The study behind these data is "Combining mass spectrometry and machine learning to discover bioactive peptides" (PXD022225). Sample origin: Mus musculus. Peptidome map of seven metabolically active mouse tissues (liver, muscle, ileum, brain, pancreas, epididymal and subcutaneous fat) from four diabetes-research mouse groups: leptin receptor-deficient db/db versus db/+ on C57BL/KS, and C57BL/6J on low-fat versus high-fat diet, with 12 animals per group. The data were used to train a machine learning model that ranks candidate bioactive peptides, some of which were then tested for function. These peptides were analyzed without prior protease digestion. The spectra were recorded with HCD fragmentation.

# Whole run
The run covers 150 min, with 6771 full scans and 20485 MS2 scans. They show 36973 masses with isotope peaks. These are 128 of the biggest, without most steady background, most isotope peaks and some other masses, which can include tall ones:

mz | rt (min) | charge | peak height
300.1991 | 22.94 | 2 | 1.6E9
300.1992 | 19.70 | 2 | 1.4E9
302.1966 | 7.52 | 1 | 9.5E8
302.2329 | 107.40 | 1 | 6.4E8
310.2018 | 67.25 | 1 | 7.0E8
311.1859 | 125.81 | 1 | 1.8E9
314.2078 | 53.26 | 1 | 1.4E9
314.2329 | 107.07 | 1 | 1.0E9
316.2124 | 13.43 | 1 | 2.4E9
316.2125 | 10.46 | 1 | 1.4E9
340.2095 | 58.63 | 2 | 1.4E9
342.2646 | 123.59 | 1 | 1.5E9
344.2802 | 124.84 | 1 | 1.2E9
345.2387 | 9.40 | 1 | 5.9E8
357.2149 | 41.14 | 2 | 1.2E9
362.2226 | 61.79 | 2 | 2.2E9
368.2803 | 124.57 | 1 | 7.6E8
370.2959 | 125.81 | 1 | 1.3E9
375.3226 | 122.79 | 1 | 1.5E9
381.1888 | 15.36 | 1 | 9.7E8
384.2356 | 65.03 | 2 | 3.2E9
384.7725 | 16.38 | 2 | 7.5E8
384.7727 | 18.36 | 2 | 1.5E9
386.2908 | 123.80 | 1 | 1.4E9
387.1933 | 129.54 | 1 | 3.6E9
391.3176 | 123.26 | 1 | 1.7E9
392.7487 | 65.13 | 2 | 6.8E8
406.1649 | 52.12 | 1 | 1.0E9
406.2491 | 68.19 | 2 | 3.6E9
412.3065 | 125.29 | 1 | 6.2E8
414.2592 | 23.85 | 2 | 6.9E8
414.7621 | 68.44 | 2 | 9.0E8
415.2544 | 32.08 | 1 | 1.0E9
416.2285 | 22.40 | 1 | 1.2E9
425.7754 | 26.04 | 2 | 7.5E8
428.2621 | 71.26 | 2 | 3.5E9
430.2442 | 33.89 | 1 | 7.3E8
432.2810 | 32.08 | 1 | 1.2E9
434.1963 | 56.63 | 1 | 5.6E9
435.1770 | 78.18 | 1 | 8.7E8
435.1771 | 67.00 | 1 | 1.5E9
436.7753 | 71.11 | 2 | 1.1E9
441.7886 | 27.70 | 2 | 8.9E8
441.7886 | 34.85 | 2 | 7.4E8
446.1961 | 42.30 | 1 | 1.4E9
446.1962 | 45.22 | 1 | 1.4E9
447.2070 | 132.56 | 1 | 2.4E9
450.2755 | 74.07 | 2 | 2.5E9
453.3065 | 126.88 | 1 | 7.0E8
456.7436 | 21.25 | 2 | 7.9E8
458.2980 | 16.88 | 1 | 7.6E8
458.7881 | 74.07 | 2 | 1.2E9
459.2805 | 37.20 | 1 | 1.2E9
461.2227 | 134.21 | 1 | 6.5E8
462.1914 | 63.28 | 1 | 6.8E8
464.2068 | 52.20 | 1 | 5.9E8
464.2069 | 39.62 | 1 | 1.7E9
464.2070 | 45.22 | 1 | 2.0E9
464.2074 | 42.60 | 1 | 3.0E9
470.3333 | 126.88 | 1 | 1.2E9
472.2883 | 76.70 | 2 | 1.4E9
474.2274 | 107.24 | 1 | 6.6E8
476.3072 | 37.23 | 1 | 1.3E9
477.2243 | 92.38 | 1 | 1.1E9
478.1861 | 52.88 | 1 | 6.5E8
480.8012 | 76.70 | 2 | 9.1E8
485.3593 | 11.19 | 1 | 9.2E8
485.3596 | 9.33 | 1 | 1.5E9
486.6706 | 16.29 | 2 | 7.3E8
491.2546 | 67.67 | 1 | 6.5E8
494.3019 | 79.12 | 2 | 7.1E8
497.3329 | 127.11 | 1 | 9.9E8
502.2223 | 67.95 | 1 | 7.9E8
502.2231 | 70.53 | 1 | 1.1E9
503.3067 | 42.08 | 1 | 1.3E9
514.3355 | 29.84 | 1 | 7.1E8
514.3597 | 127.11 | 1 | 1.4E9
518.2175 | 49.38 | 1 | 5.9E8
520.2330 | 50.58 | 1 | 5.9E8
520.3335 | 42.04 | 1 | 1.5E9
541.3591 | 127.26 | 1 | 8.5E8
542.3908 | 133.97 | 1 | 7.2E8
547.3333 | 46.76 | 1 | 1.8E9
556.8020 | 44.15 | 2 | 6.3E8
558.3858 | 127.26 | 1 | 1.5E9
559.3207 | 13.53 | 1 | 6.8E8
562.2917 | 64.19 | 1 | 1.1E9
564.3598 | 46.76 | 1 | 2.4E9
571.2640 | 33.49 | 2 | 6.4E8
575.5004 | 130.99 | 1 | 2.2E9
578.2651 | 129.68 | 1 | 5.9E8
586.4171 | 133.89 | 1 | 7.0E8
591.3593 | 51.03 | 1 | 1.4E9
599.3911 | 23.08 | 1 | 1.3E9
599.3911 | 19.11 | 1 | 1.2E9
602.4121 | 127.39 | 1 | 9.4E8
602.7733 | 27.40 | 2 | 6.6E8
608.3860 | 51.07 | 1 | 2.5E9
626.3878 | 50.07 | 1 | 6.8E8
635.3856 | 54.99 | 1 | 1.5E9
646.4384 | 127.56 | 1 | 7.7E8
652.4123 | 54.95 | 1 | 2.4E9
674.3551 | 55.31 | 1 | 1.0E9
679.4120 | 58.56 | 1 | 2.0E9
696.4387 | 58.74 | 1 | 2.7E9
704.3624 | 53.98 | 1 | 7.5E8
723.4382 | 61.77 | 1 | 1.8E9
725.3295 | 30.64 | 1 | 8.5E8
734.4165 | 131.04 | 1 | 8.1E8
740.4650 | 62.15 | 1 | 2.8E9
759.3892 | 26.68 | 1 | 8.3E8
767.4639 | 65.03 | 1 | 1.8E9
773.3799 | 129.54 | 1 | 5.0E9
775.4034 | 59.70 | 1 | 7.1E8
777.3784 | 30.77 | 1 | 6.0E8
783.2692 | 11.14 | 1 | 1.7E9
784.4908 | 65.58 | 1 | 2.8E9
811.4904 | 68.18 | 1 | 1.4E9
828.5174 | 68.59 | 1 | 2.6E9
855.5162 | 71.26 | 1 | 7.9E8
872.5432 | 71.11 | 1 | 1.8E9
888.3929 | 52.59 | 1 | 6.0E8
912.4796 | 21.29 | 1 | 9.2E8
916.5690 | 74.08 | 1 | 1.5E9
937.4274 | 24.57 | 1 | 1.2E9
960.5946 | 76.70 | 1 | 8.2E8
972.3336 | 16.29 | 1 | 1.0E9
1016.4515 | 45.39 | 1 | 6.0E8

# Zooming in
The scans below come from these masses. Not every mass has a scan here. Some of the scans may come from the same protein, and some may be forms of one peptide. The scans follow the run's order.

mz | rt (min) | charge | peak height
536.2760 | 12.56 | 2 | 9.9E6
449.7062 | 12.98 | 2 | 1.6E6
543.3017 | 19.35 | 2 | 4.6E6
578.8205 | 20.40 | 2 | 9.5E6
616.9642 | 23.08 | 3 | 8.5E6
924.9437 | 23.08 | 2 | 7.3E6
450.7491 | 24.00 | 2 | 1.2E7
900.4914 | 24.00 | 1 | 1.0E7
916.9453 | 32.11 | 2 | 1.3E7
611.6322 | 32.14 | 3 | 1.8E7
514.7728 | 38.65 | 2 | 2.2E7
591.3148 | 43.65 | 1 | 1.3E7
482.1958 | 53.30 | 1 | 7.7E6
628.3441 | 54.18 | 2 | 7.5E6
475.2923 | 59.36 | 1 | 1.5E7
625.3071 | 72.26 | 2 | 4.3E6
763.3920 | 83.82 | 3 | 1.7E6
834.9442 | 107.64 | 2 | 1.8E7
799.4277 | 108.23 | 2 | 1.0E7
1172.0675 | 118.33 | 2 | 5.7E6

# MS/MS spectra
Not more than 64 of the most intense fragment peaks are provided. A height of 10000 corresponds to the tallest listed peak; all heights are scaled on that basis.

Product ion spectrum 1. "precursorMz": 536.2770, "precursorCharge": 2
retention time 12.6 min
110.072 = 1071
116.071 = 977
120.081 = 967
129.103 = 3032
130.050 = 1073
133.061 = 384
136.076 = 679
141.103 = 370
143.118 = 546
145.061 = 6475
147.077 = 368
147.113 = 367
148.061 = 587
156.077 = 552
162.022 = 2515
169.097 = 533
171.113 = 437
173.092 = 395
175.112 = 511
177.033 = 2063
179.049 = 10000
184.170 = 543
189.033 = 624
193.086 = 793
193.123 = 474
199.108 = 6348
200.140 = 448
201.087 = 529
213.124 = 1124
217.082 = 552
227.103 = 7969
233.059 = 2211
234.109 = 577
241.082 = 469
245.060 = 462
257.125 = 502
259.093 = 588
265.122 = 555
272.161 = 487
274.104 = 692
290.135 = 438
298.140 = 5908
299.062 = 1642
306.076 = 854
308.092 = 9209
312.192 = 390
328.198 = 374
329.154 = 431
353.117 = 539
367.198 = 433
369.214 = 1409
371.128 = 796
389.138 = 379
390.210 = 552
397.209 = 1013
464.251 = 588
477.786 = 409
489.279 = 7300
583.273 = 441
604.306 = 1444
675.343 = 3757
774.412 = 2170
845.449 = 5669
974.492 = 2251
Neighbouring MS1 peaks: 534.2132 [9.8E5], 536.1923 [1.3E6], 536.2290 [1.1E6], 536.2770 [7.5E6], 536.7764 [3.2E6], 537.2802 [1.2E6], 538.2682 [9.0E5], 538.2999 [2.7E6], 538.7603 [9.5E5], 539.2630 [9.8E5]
Annotated peaks: {"234.109": "y2 +QS", "390.210": "y3 +R", "489.279": "y4 +V", "604.306": "y5 +D", "675.343": "y6 +A", "774.412": "y7 +V", "845.449": "y8 +A", "974.492": "y9 +E", "227.103": "b2 +PE", "298.140": "b3 +A", "397.209": "b4 +V", "583.273": "b6 +AD", "217.082": "y2-NH3", "199.108": "a2", "369.214": "a4", "143.118": "int(AV-CO)", "171.113": "int(AV)", "173.092": "int(EA-CO)", "201.087": "int(EA)"}
Ranked matches:
1) PEAVADVRQS [near certain, 99%]
From: Adrenodoxin, mitochondrial (Fdx1, P46656)

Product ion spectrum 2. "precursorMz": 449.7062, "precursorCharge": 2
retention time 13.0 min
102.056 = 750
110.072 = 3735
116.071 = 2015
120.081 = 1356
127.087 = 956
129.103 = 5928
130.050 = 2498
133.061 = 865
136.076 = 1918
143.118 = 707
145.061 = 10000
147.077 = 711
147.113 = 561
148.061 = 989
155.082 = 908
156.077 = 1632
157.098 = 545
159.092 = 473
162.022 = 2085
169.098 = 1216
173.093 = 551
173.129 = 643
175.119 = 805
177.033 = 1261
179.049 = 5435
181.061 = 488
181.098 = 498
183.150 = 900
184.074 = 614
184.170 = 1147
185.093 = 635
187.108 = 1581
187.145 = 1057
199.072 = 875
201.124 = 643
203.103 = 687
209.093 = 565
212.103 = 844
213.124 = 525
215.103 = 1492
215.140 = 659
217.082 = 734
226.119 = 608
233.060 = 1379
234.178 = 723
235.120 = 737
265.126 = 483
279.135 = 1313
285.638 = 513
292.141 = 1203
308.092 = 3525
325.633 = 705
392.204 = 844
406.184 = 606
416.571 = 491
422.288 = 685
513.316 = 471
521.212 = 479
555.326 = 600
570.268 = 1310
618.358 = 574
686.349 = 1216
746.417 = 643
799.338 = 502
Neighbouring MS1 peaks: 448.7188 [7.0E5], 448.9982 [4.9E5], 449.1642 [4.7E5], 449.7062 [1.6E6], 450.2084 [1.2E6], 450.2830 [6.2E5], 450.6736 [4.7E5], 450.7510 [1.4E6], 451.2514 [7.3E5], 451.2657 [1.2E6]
Annotated peaks: {"279.135": "y2 +PY", "570.268": "y5 +PGH", "285.638": "y5 2+", "799.338": "y7 +DN", "215.103": "b2 +VD", "187.108": "a2", "110.072": "imm H", "136.076": "imm Y"}
Ranked matches:
1) VDNPGHPY [toss-up, 60%]
From: Creatine kinase B-type (Ckb, Q04447), if the peptide is right

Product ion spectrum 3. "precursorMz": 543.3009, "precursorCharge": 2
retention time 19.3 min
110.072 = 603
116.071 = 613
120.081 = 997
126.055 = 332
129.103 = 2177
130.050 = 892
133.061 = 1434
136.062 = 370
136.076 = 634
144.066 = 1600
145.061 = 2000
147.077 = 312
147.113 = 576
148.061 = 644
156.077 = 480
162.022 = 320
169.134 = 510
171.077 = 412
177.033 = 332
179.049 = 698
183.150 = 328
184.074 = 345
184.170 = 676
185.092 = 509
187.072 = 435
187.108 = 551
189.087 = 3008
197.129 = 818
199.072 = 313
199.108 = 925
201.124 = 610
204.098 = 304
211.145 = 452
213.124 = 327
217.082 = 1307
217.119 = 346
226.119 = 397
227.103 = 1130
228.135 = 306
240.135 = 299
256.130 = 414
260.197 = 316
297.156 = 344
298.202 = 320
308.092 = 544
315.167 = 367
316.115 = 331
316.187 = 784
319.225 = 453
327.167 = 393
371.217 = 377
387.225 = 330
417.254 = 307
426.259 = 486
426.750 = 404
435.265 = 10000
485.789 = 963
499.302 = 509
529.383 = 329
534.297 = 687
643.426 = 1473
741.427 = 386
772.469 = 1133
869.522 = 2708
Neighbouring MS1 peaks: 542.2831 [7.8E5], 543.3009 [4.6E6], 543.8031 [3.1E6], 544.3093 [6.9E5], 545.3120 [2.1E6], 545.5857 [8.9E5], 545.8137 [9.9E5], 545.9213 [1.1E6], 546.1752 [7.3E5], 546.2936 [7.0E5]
Annotated peaks: {"147.113": "y1 +K", "260.197": "y2 +L", "529.383": "y4 +LR", "643.426": "y5 +N", "772.469": "y6 +E", "869.522": "y7 +P", "435.265": "y7 2+", "485.789": "y8 2+ +T", "217.082": "b2 +DT", "129.103": "y1-H2O", "426.259": "y7-H2O 2+", "426.750": "y7-NH3 2+", "199.072": "b2-H2O", "189.087": "a2", "534.297": "parent-H2O 2+", "199.108": "int(TP)", "227.103": "int(PE)", "228.135": "int(NL)"}
Ranked matches:
1) DTPENLRLK [near certain, 99%]
From: LIM zinc-binding domain-containing Nebulette (Nebl, Q9DC07) (or a close relative)

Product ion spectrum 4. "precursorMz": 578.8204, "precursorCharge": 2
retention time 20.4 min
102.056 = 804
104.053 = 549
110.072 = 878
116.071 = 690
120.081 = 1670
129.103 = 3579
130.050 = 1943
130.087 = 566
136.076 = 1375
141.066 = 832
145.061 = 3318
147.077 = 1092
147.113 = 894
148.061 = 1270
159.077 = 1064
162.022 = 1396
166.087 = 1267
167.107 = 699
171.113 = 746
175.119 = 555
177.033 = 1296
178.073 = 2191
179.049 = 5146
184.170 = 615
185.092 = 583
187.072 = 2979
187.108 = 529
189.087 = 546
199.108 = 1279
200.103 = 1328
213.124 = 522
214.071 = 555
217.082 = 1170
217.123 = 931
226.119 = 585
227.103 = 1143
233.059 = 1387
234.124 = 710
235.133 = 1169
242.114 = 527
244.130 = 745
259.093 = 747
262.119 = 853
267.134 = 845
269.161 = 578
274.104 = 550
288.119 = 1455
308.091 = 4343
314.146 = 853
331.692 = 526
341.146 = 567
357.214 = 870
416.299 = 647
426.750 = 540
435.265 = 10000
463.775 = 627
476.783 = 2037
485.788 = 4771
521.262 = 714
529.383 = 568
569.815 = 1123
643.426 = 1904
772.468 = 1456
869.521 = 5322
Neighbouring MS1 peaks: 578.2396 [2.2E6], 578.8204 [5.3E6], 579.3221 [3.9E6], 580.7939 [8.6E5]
Relative to scan 3, the neutral mass is about 71.04 Da heavier. The peaks in common include that scan's y1, y4, y5, y6, y7, y7 2+ and y8 2+. Shifted by that mass: scan 3's b2 to 288.119 (b3 here).
Annotated peaks: {"147.113": "y1 +K", "416.299": "y3 +RL", "529.383": "y4 +L", "643.426": "y5 +N", "772.468": "y6 +E", "869.521": "y7 +P", "435.265": "y7 2+", "485.788": "y8 2+ +T", "187.072": "b2 +AD", "288.119": "b3 +T", "129.103": "y1-H2O", "130.087": "y1-NH3", "426.750": "y7-NH3 2+", "476.783": "y8-H2O 2+", "159.077": "a2", "569.815": "parent-H2O 2+", "341.146": "int(PEN)", "102.056": "imm E"}
Ranked matches:
1) ADTPENLRLK [near certain, 99%]
From: LIM zinc-binding domain-containing Nebulette (Nebl, Q9DC07) (or a close relative)

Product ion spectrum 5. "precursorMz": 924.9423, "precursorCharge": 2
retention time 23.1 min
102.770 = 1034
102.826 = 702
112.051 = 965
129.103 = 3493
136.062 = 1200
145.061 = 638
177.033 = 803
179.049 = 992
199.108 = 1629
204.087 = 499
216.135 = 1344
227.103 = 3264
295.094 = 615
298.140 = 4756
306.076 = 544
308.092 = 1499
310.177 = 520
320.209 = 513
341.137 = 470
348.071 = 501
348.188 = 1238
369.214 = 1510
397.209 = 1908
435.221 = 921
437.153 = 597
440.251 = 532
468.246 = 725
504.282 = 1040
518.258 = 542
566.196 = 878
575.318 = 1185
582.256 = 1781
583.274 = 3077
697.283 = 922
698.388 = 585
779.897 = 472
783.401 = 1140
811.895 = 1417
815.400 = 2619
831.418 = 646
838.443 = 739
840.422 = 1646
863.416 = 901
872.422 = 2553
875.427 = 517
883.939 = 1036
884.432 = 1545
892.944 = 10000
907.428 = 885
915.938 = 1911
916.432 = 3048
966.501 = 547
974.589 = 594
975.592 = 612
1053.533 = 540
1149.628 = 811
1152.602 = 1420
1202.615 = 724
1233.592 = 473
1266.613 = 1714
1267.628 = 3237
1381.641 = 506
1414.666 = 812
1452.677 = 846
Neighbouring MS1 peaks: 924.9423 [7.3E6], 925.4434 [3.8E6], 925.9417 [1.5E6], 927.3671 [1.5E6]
Against scan 1, this peptide measures about 777.33 Da heavier. The peaks in common include that scan's b2, b3, b4 and b6. Shifted by that mass: scan 1's y4 to 1266.613 (y11 here), y5 to 1381.641 (y12 here), y6 to 1452.677 (y13 here).
Annotated peaks: {"348.188": "y3 +KNS", "435.221": "y4 +S", "582.256": "y5 +M[+15.9949]", "697.283": "y6 +D", "1266.613": "y11", "1381.641": "y12 +D", "1452.677": "y13 +A", "811.895": "y15 2+ +AV", "227.103": "b2 +PE", "298.140": "b3 +A", "397.209": "b4 +V", "468.246": "b5 +A", "583.274": "b6 +D", "838.443": "b8 +VR", "966.501": "b9 +Q", "1053.533": "b10 +S", "1152.602": "b11 +V", "1267.628": "b12 +D", "1414.666": "b13 +M[+15.9949]", "815.400": "b15 2+ +SK", "872.422": "b16 2+ +N", "518.258": "y5-CH4SO", "1202.615": "y11-CH4SO", "779.897": "y15-CH4SO 2+", "863.416": "b16-H2O 2+", "199.108": "a2", "369.214": "a4", "440.251": "a5", "892.944": "parent-CH4SO 2+", "915.938": "parent-H2O 2+", "916.432": "parent-NH3 2+", "216.135": "int(SK)"}
Ranked matches:
1) PEAVADVRQSVDM[+15.9949]SKNS [near certain, 99%]
From: Adrenodoxin, mitochondrial (Fdx1, P46656)

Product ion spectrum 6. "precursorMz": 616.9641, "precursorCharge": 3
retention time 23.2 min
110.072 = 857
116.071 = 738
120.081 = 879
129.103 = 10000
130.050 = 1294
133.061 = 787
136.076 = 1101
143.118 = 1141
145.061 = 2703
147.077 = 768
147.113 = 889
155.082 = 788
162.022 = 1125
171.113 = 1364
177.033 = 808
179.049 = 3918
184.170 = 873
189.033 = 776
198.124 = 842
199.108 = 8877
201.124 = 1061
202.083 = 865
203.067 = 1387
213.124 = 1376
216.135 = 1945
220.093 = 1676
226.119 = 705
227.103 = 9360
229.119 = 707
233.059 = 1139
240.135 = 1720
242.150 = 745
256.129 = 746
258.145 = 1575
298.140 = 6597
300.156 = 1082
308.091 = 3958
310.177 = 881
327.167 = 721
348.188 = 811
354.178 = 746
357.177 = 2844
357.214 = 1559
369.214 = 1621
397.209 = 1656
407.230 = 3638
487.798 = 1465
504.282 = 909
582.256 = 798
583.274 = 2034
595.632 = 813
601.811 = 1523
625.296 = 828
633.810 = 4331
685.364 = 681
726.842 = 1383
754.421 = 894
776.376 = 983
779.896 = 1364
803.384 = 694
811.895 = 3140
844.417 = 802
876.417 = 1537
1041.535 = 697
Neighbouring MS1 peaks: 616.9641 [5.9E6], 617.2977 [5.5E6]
Same neutral mass as scan 5, at another charge and at about the same time. Recurring here: that scan's b2, b3, b4, b6, y3, y5 and y15 2+.
Annotated peaks: {"220.093": "y2 +NS", "348.188": "y3 +K", "582.256": "y5 +M[+15.9949]S", "633.810": "y11 2+", "726.842": "y13 2+ +AD", "776.376": "y14 2+ +V", "811.895": "y15 2+ +A", "876.417": "y16 2+ +E", "227.103": "b2 +PE", "298.140": "b3 +A", "397.209": "b4 +V", "583.274": "b6 +AD", "202.083": "y2-H2O", "203.067": "y2-NH3", "601.811": "y11-CH4SO 2+", "625.296": "y11-NH3 2+", "779.896": "y15-CH4SO 2+", "803.384": "y15-NH3 2+", "844.417": "y16-CH4SO 2+", "199.108": "a2", "369.214": "a4", "595.632": "parent-CH4SO 3+", "143.118": "int(AV-CO)", "171.113": "int(AV)", "198.124": "int(SK-H2O)", "216.135": "int(SK)", "242.150": "int(AVA)", "300.156": "int(EAV)", "357.177": "int(AVAD)"}
Ranked matches:
1) PEAVADVRQSVDM[+15.9949]SKNS [near certain, 99%]
From: Adrenodoxin, mitochondrial (Fdx1, P46656)

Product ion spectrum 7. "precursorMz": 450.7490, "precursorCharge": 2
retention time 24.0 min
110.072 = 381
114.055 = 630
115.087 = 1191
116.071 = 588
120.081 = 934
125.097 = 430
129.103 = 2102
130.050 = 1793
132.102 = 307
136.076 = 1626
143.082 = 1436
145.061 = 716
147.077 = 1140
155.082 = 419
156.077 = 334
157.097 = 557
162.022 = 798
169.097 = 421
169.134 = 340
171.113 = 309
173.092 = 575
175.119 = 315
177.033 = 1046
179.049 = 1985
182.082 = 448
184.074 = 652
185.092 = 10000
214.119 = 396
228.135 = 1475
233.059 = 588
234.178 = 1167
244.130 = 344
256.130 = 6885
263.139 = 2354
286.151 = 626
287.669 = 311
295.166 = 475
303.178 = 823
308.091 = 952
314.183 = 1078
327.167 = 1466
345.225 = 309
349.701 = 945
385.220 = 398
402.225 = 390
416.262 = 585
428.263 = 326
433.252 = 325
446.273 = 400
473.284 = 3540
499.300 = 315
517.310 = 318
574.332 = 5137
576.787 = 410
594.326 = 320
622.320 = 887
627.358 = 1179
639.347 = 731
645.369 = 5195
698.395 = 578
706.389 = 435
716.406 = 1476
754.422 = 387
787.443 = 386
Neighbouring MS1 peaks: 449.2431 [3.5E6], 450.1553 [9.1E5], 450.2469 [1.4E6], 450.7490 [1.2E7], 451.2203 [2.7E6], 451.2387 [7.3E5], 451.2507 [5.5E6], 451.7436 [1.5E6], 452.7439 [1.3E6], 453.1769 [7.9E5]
Annotated peaks: {"147.077": "y1 +Q", "303.178": "y2 +R", "416.262": "y3 +L", "473.284": "y4 +G", "574.332": "y5 +T", "287.669": "y5 2+", "645.369": "y6 +A", "716.406": "y7 +A", "787.443": "y8 +A", "114.055": "b1 +[+42.0106]-A", "185.092": "b2 +A", "256.130": "b3 +A", "327.167": "b4 +A", "754.422": "b8", "130.050": "y1-NH3", "286.151": "y2-NH3", "627.358": "y6-H2O", "314.183": "y6-H2O 2+", "698.395": "y7-H2O", "349.701": "y7-H2O 2+", "385.220": "y8-H2O 2+", "157.097": "a2", "228.135": "a3", "115.087": "int(AA-CO)", "143.082": "int(AA)", "155.082": "int(AT-H2O)", "171.113": "int(GL)", "173.092": "int(AT)", "214.119": "int(AAA)", "244.130": "int(AAT)", "428.263": "int(TGLR)"}
Ranked matches:
1) [+42.0106]-AAAATGLRQ [near certain, 99%]
From: NADH dehydrogenase [ubiquinone] 1 alpha subcomplex subunit 6 (Ndufa6, Q9CQZ5)

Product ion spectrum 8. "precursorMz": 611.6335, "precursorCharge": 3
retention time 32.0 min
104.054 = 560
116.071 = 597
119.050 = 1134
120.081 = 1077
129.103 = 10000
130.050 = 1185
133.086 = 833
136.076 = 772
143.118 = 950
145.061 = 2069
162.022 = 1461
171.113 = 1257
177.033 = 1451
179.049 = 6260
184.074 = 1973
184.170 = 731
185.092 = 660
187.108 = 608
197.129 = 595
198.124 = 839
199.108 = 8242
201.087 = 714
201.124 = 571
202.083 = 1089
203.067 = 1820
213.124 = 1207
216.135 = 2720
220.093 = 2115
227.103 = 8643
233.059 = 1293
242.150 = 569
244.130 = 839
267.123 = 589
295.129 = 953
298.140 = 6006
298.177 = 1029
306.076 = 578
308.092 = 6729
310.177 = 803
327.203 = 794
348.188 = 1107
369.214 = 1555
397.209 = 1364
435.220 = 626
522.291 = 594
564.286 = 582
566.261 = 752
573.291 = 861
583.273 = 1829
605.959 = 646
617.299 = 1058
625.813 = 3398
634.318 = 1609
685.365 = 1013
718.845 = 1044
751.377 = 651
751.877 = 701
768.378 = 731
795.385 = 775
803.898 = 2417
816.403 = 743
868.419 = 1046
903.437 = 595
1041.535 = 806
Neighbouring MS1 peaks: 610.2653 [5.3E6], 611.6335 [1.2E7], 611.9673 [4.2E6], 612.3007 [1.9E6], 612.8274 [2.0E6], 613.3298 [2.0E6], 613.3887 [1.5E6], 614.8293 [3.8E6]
Compared with scan 5, the neutral mass is about 15.99 Da lighter. The peaks in common include scan 5's b2, b3, b4, b6, y3 and y4. Moved by the same mass, divided by the ion's charge: that scan's y5 to 566.261, y15 2+ to 803.898.
Annotated peaks: {"220.093": "y2 +NS", "348.188": "y3 +K", "435.220": "y4 +S", "566.261": "y5 +M", "625.813": "y11 2+", "718.845": "y13 2+ +AD", "768.378": "y14 2+ +V", "803.898": "y15 2+ +A", "868.419": "y16 2+ +E", "227.103": "b2 +PE", "298.140": "b3 +A", "397.209": "b4 +V", "583.273": "b6 +AD", "634.318": "b12 2+", "202.083": "y2-H2O", "203.067": "y2-NH3", "617.299": "y11-NH3 2+", "795.385": "y15-NH3 2+", "199.108": "a2", "369.214": "a4", "605.959": "parent-NH3 3+", "143.118": "int(AV-CO)", "171.113": "int(AV)", "187.108": "int(SV)", "198.124": "int(SK-H2O)", "201.087": "int(EA)", "216.135": "int(SK)", "242.150": "int(AVA)", "104.054": "imm M"}
Ranked matches:
1) PEAVADVRQSVDMSKNS [near certain, 99%]
From: Adrenodoxin, mitochondrial (Fdx1, P46656)

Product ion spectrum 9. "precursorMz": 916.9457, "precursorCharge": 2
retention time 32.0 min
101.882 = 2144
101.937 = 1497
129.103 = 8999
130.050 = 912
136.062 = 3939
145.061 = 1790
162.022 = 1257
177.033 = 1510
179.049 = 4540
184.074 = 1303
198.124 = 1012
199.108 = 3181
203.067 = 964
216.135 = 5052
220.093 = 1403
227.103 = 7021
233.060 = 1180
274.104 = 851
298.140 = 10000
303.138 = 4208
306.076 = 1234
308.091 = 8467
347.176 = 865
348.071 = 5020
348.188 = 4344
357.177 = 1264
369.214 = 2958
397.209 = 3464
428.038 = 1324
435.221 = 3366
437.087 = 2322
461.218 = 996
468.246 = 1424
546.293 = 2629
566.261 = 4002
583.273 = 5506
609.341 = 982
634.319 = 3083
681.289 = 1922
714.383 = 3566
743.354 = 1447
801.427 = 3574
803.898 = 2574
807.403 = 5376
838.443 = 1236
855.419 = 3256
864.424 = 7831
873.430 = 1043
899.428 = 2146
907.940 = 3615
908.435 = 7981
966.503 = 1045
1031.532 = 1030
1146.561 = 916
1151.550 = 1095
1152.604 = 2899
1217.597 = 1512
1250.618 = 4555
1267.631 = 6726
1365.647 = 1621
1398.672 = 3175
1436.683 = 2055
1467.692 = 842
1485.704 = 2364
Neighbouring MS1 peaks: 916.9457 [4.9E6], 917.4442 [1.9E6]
Same neutral mass as scan 8, in a different charge state and at about the same time. Recurring here: that scan's b4, b6, b12 2+, y2, y3, y4, y5 and y15 2+.
Annotated peaks: {"220.093": "y2 +NS", "348.188": "y3 +K", "435.221": "y4 +S", "566.261": "y5 +M", "681.289": "y6 +D", "1151.550": "y10", "1250.618": "y11 +V", "1365.647": "y12 +D", "1436.683": "y13 +A", "803.898": "y15 2+ +AV", "227.103": "b2 +PE", "298.140": "b3 +A", "397.209": "b4 +V", "468.246": "b5 +A", "583.273": "b6 +D", "838.443": "b8 +VR", "966.503": "b9 +Q", "1152.604": "b11 +SV", "1267.631": "b12 +D", "634.319": "b12 2+", "1398.672": "b13 +M", "1485.704": "b14 +S", "743.354": "b14 2+", "807.403": "b15 2+ +K", "864.424": "b16 2+ +N", "203.067": "y2-NH3", "1467.692": "b14-H2O", "855.419": "b16-H2O 2+", "199.108": "a2", "369.214": "a4", "907.940": "parent-H2O 2+", "908.435": "parent-NH3 2+", "198.124": "int(SK-H2O)", "216.135": "int(SK)", "347.176": "int(MSK)", "357.177": "int(AVAD)", "461.218": "int(MSKN)"}
Ranked matches:
1) PEAVADVRQSVDMSKNS [near certain, 99%]
From: Adrenodoxin, mitochondrial (Fdx1, P46656)

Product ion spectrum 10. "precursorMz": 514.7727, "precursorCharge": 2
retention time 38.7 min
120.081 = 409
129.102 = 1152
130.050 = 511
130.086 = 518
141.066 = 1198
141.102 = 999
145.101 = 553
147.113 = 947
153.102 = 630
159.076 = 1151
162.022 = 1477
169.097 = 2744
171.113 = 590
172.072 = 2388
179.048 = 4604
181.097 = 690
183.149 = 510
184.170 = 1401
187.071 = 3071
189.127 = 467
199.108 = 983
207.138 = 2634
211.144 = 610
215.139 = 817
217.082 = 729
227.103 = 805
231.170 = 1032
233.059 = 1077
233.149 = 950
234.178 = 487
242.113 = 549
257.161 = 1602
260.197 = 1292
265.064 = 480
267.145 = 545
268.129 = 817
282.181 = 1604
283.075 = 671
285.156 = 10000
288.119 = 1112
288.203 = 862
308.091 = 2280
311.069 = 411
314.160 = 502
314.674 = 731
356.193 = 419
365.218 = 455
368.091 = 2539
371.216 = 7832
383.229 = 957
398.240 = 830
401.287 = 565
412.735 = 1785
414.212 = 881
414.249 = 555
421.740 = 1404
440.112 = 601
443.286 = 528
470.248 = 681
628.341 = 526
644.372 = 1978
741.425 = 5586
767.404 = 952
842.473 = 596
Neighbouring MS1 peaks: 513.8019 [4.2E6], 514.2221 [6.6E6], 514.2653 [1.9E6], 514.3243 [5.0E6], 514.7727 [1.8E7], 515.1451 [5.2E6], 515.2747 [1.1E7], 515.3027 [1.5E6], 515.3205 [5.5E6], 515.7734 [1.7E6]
Compared with scan 4, this peptide measures about 128.10 Da lighter. Shared peaks include scan 4's b2 and b3. Shifted by that mass, divided by the ion's charge: scan 4's y3 to 288.203 (y2 here), y4 to 401.287 (y3 here), y6 to 644.372 (y5 here), y7 to 741.425 (y6 here), y7 2+ to 371.216 (y6 2+ here).
Annotated peaks: {"288.203": "y2 +RL", "401.287": "y3 +L", "644.372": "y5 +EN", "741.425": "y6 +P", "371.216": "y6 2+", "842.473": "y7 +T", "421.740": "y7 2+", "187.071": "b2 +AD", "288.119": "b3 +T", "412.735": "y7-H2O 2+", "470.248": "y8-H2O 2+", "159.076": "a2"}
Ranked matches:
1) ADTPENLRL [near certain, 98%]
From: LIM zinc-binding domain-containing Nebulette (Nebl, Q9DC07) (or a close relative)

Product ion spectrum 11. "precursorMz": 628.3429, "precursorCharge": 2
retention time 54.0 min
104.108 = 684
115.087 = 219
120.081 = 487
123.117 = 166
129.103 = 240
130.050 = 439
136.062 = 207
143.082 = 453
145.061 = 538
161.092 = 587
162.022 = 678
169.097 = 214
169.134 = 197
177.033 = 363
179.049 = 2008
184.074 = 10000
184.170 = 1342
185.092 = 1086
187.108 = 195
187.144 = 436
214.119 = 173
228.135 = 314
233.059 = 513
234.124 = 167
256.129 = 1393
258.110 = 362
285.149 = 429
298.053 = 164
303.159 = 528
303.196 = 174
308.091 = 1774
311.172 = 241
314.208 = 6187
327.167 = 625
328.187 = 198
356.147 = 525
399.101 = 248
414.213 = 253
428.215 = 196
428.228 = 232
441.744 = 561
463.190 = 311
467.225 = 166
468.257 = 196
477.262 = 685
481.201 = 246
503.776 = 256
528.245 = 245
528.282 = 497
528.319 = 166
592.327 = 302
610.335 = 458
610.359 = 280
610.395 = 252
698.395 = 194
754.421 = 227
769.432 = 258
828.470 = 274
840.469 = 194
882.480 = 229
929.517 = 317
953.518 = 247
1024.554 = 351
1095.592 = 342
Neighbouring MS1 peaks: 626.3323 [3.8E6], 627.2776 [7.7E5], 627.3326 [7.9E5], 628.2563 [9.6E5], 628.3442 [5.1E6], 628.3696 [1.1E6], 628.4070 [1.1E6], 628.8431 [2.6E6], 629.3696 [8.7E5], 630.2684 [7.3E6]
Compared with scan 7, this peptide measures about 355.19 Da heavier. The peaks in common include scan 7's b2, b3, b4 and b8. Moved by the same mass: scan 7's y4 to 828.470 (y9 here), y5 to 929.517 (y10 here).
Annotated peaks: {"161.092": "y2 +AA", "828.470": "y9", "929.517": "y10 +T", "185.092": "b2 +[+42.0106]-AA", "256.129": "b3 +A", "327.167": "b4 +A", "428.215": "b5 +T", "754.421": "b8 +GLR", "882.480": "b9 +Q", "441.744": "b9 2+", "953.518": "b10 +A", "477.262": "b10 2+", "1024.554": "b11 +A", "1095.592": "b12 +A", "143.082": "y2-H2O", "214.119": "y3-H2O", "467.225": "b6-H2O", "468.257": "b10-H2O 2+", "503.776": "b11-H2O 2+", "228.135": "a3"}
Ranked matches:
1) [+42.0106]-AAAATGLRQAAAAA [near certain, 99%]
From: NADH dehydrogenase [ubiquinone] 1 alpha subcomplex subunit 6 (Ndufa6, Q9CQZ5)

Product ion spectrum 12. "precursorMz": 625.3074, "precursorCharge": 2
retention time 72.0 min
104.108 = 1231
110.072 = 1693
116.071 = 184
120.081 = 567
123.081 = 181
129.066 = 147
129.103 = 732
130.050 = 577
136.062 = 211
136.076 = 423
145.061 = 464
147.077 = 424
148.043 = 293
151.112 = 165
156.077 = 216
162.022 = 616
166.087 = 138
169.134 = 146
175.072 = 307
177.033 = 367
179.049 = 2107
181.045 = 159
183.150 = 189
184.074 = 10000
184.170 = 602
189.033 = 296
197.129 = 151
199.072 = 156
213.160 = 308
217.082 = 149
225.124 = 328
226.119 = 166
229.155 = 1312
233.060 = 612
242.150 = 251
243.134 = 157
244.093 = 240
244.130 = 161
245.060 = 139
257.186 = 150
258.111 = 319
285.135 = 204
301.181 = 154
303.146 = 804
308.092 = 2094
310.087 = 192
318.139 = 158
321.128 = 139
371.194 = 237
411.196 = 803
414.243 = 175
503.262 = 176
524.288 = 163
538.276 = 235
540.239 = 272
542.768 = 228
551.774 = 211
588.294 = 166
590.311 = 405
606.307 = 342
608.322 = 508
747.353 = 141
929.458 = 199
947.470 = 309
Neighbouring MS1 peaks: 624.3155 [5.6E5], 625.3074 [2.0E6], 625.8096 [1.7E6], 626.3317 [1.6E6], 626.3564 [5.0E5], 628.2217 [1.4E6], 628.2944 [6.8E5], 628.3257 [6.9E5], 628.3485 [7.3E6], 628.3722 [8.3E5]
Annotated peaks: {"166.087": "y1 +F", "303.146": "y2 +H", "503.262": "y4 +TV", "538.276": "y9 2+", "175.072": "b2 +SS", "747.353": "b7", "947.470": "b9 +TV", "542.768": "b10 2+ +H", "285.135": "y2-H2O", "244.093": "b3-H2O", "929.458": "b9-H2O", "147.077": "a2", "110.072": "imm H", "120.081": "imm F"}
Ranked matches:
1) SSSEDKITVHF [very likely, 90%]
From: Adrenodoxin, mitochondrial (Fdx1, P46656)

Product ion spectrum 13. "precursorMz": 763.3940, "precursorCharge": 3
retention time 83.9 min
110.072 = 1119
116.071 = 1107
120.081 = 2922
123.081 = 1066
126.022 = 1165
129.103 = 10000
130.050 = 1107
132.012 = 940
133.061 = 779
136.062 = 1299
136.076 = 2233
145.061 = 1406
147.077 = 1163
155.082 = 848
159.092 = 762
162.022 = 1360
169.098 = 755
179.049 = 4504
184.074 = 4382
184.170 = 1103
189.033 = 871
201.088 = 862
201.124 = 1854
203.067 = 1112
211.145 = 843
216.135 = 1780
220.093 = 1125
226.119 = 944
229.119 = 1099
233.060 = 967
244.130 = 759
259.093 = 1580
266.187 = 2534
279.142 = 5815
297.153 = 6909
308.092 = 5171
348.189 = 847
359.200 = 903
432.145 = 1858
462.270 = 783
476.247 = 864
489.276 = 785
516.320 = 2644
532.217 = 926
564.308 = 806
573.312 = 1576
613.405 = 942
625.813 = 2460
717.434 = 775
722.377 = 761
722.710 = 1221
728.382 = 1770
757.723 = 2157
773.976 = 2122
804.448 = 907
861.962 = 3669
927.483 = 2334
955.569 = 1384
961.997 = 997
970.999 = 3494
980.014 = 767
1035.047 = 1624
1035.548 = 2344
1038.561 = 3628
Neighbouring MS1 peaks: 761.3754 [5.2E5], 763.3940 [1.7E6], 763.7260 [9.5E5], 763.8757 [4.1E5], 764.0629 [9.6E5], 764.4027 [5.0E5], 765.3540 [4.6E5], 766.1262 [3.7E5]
Against scan 8, this peptide measures about 455.28 Da heavier. The peaks in common include scan 8's y2, y3 and y11 2+. Shifted by that mass, divided by the ion's charge: that scan's b6 to 1038.561 (b10 here), b12 2+ to 861.962 (b16 2+ here).
Annotated peaks: {"220.093": "y2 +NS", "348.189": "y3 +K", "625.813": "y11 2+", "201.124": "b2 +TV", "462.270": "b9 2+", "1038.561": "b10 +D", "804.448": "b15 2+", "861.962": "b16 2+ +D", "927.483": "b17 2+ +M", "970.999": "b18 2+ +S", "1035.047": "b19 2+ +K", "203.067": "y2-NH3", "961.997": "b18-H2O 2+", "757.723": "parent-NH3 3+", "1035.548": "b19 2+ isotope"}
Ranked matches:
1) TVRVPEAVADVRQSVDMSKNS [very likely, 90%]
From: Adrenodoxin, mitochondrial (Fdx1, P46656)

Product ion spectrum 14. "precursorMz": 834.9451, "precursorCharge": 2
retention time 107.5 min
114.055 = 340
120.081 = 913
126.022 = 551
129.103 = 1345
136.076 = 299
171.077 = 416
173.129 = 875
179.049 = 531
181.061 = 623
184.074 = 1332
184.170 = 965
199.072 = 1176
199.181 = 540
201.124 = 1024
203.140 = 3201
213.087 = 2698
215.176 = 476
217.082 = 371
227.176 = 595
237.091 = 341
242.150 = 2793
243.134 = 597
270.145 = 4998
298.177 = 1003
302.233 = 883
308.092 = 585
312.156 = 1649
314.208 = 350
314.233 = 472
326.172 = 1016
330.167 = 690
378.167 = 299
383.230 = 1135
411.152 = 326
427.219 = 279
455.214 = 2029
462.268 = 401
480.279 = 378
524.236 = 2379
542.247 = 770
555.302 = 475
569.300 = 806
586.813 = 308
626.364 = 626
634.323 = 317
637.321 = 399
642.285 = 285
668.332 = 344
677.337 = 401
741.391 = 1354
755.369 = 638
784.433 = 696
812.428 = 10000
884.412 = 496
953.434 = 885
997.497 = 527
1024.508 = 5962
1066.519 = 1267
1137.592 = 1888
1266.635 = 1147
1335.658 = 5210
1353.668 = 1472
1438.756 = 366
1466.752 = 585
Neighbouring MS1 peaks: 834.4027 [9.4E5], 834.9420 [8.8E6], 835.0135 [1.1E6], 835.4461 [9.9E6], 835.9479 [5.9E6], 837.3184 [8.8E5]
Annotated peaks: {"203.140": "y2 +LA", "114.055": "b1 +[+42.0106]-A", "171.077": "b2 +G", "270.145": "b3 +V", "383.230": "b4 +L", "626.364": "b6 +SR", "741.391": "b7 +D", "812.428": "b8 +A", "1024.508": "b10 +PD", "1137.592": "b11 +I", "569.300": "b11 2+", "1266.635": "b12 +E", "1353.668": "b13 +S", "677.337": "b13 2+", "1466.752": "b14 +I", "1335.658": "b13-H2O", "668.332": "b13-H2O 2+", "242.150": "a3", "784.433": "a8", "1438.756": "a14", "173.129": "int(LS-CO)", "199.072": "int(ES-H2O)", "199.181": "int(IL-CO)", "201.124": "int(LS)", "213.087": "int(PD)", "217.082": "int(ES)", "227.176": "int(IL)", "243.134": "int(IE)", "312.156": "int(IES-H2O)", "314.208": "int(SIL)", "326.172": "int(PDI)", "330.167": "int(IES)", "455.214": "int(PDIE)", "542.247": "int(PDIES)"}
Ranked matches:
1) [+42.0106]-AGVLSRDAPDIESILA [near certain, 99%]
From: Dihydropyrimidine dehydrogenase [NADP(+)] (Dpyd, Q8CHR6)

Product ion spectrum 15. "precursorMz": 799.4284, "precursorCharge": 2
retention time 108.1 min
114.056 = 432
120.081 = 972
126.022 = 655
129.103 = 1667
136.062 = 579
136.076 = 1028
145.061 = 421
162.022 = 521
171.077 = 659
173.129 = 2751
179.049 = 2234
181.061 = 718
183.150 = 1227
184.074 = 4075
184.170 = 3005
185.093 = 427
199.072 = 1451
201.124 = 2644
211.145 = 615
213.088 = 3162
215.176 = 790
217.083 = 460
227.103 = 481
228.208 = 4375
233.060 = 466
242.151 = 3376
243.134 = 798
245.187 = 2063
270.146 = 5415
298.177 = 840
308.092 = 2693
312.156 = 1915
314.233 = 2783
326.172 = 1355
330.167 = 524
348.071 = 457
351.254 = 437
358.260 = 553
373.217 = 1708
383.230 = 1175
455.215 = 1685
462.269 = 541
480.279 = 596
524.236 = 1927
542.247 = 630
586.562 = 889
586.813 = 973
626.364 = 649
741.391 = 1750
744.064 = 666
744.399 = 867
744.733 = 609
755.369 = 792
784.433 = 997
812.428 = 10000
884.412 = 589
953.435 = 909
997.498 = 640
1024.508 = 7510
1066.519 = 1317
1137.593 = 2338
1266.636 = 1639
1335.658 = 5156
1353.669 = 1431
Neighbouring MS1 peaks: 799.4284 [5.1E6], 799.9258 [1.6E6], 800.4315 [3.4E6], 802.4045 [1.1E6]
Against scan 14, this peptide measures about 71.03 Da lighter. Recurring here: scan 14's b4, b6, b7, b8, b10, b11, b12 and b13.
Annotated peaks: {"245.187": "y2 +IL", "114.056": "b1 +[+42.0106]-A", "171.077": "b2 +G", "270.146": "b3 +V", "383.230": "b4 +L", "626.364": "b6 +SR", "741.391": "b7 +D", "812.428": "b8 +A", "1024.508": "b10 +PD", "1137.593": "b11 +I", "1266.636": "b12 +E", "1353.669": "b13 +S", "1335.658": "b13-H2O", "242.151": "a3", "784.433": "a8", "173.129": "int(LS-CO)", "185.093": "int(PD-CO)", "199.072": "int(ES-H2O)", "201.124": "int(LS)", "213.088": "int(PD)", "217.083": "int(ES)", "243.134": "int(IE)", "312.156": "int(IES-H2O)", "326.172": "int(PDI)", "330.167": "int(IES)", "455.215": "int(PDIE)", "542.247": "int(PDIES)"}
Ranked matches:
1) [+42.0106]-AGVLSRDAPDIESIL [near certain, 99%]
From: Dihydropyrimidine dehydrogenase [NADP(+)] (Dpyd, Q8CHR6)

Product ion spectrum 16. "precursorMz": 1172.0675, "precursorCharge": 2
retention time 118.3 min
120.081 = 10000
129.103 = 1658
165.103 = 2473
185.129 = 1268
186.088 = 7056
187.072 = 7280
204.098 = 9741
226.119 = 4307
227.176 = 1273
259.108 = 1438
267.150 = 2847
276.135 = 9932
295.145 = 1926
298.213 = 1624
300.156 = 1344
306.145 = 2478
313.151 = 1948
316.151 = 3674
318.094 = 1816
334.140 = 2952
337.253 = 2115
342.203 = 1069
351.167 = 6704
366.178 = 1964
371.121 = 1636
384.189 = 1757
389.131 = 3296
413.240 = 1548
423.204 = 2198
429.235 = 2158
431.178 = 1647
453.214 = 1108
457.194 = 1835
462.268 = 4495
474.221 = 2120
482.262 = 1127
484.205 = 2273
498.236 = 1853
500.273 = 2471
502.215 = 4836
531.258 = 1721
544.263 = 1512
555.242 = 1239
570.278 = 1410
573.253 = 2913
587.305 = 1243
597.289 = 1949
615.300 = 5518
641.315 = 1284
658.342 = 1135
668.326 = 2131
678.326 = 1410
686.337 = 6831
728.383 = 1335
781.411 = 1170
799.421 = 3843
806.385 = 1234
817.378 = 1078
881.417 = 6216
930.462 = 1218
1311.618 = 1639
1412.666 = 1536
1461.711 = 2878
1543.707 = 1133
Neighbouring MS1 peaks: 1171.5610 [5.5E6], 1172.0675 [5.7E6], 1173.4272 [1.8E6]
Annotated peaks: no assignments
Ranked matches: no peptide assigned

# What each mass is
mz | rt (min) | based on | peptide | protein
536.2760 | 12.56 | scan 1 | PEAVADVRQS | Fdx1
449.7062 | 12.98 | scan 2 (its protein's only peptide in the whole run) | VDNPGHPY (uncertain) | Ckb, if the peptide is right (rests on one peptide)
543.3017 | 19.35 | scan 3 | DTPENLRLK | Nebl (or a close relative)
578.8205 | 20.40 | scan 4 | ADTPENLRLK | Nebl (or a close relative)
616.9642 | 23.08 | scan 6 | PEAVADVRQSVDM[+15.9949]SKNS | Fdx1
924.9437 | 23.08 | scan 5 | PEAVADVRQSVDM[+15.9949]SKNS | Fdx1
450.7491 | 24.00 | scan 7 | [+42.0106]-AAAATGLRQ | Ndufa6
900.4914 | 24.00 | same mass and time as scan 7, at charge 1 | [+42.0106]-AAAATGLRQ | Ndufa6
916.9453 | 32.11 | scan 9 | PEAVADVRQSVDMSKNS | Fdx1
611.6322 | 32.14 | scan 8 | PEAVADVRQSVDMSKNS | Fdx1
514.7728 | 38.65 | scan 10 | ADTPENLRL | Nebl (or a close relative)
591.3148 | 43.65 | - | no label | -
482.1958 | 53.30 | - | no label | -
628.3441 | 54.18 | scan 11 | [+42.0106]-AAAATGLRQAAAAA | Ndufa6
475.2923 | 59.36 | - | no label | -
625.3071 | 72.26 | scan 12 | SSSEDKITVHF | Fdx1
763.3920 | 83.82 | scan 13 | TVRVPEAVADVRQSVDMSKNS | Fdx1
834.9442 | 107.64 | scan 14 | [+42.0106]-AGVLSRDAPDIESILA | Dpyd
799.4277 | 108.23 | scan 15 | [+42.0106]-AGVLSRDAPDIESIL | Dpyd
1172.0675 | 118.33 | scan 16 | no label | -

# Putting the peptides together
- Scans 1, 5, 6, 8, 9, 12 and 13: 4 peptides of Adrenodoxin, mitochondrial (Fdx1, P46656). These scans cover residues 65-75 and 168-188 of its 188 residues.
- Scans 3, 4 and 10: 3 peptides of LIM zinc-binding domain-containing Nebulette (Nebl, Q9DC07). These scans cover residues 66-75 of its 270 residues. Each could also come from a close relative.
- Scans 7 and 11: 2 peptides of NADH dehydrogenase [ubiquinone] 1 alpha subcomplex subunit 6 (Ndufa6, Q9CQZ5). These scans cover residues 2-15 of its 131 residues.
- Scans 14 and 15: 2 peptides of Dihydropyrimidine dehydrogenase [NADP(+)] (Dpyd, Q8CHR6). These scans cover residues 2-17 of its 1025 residues.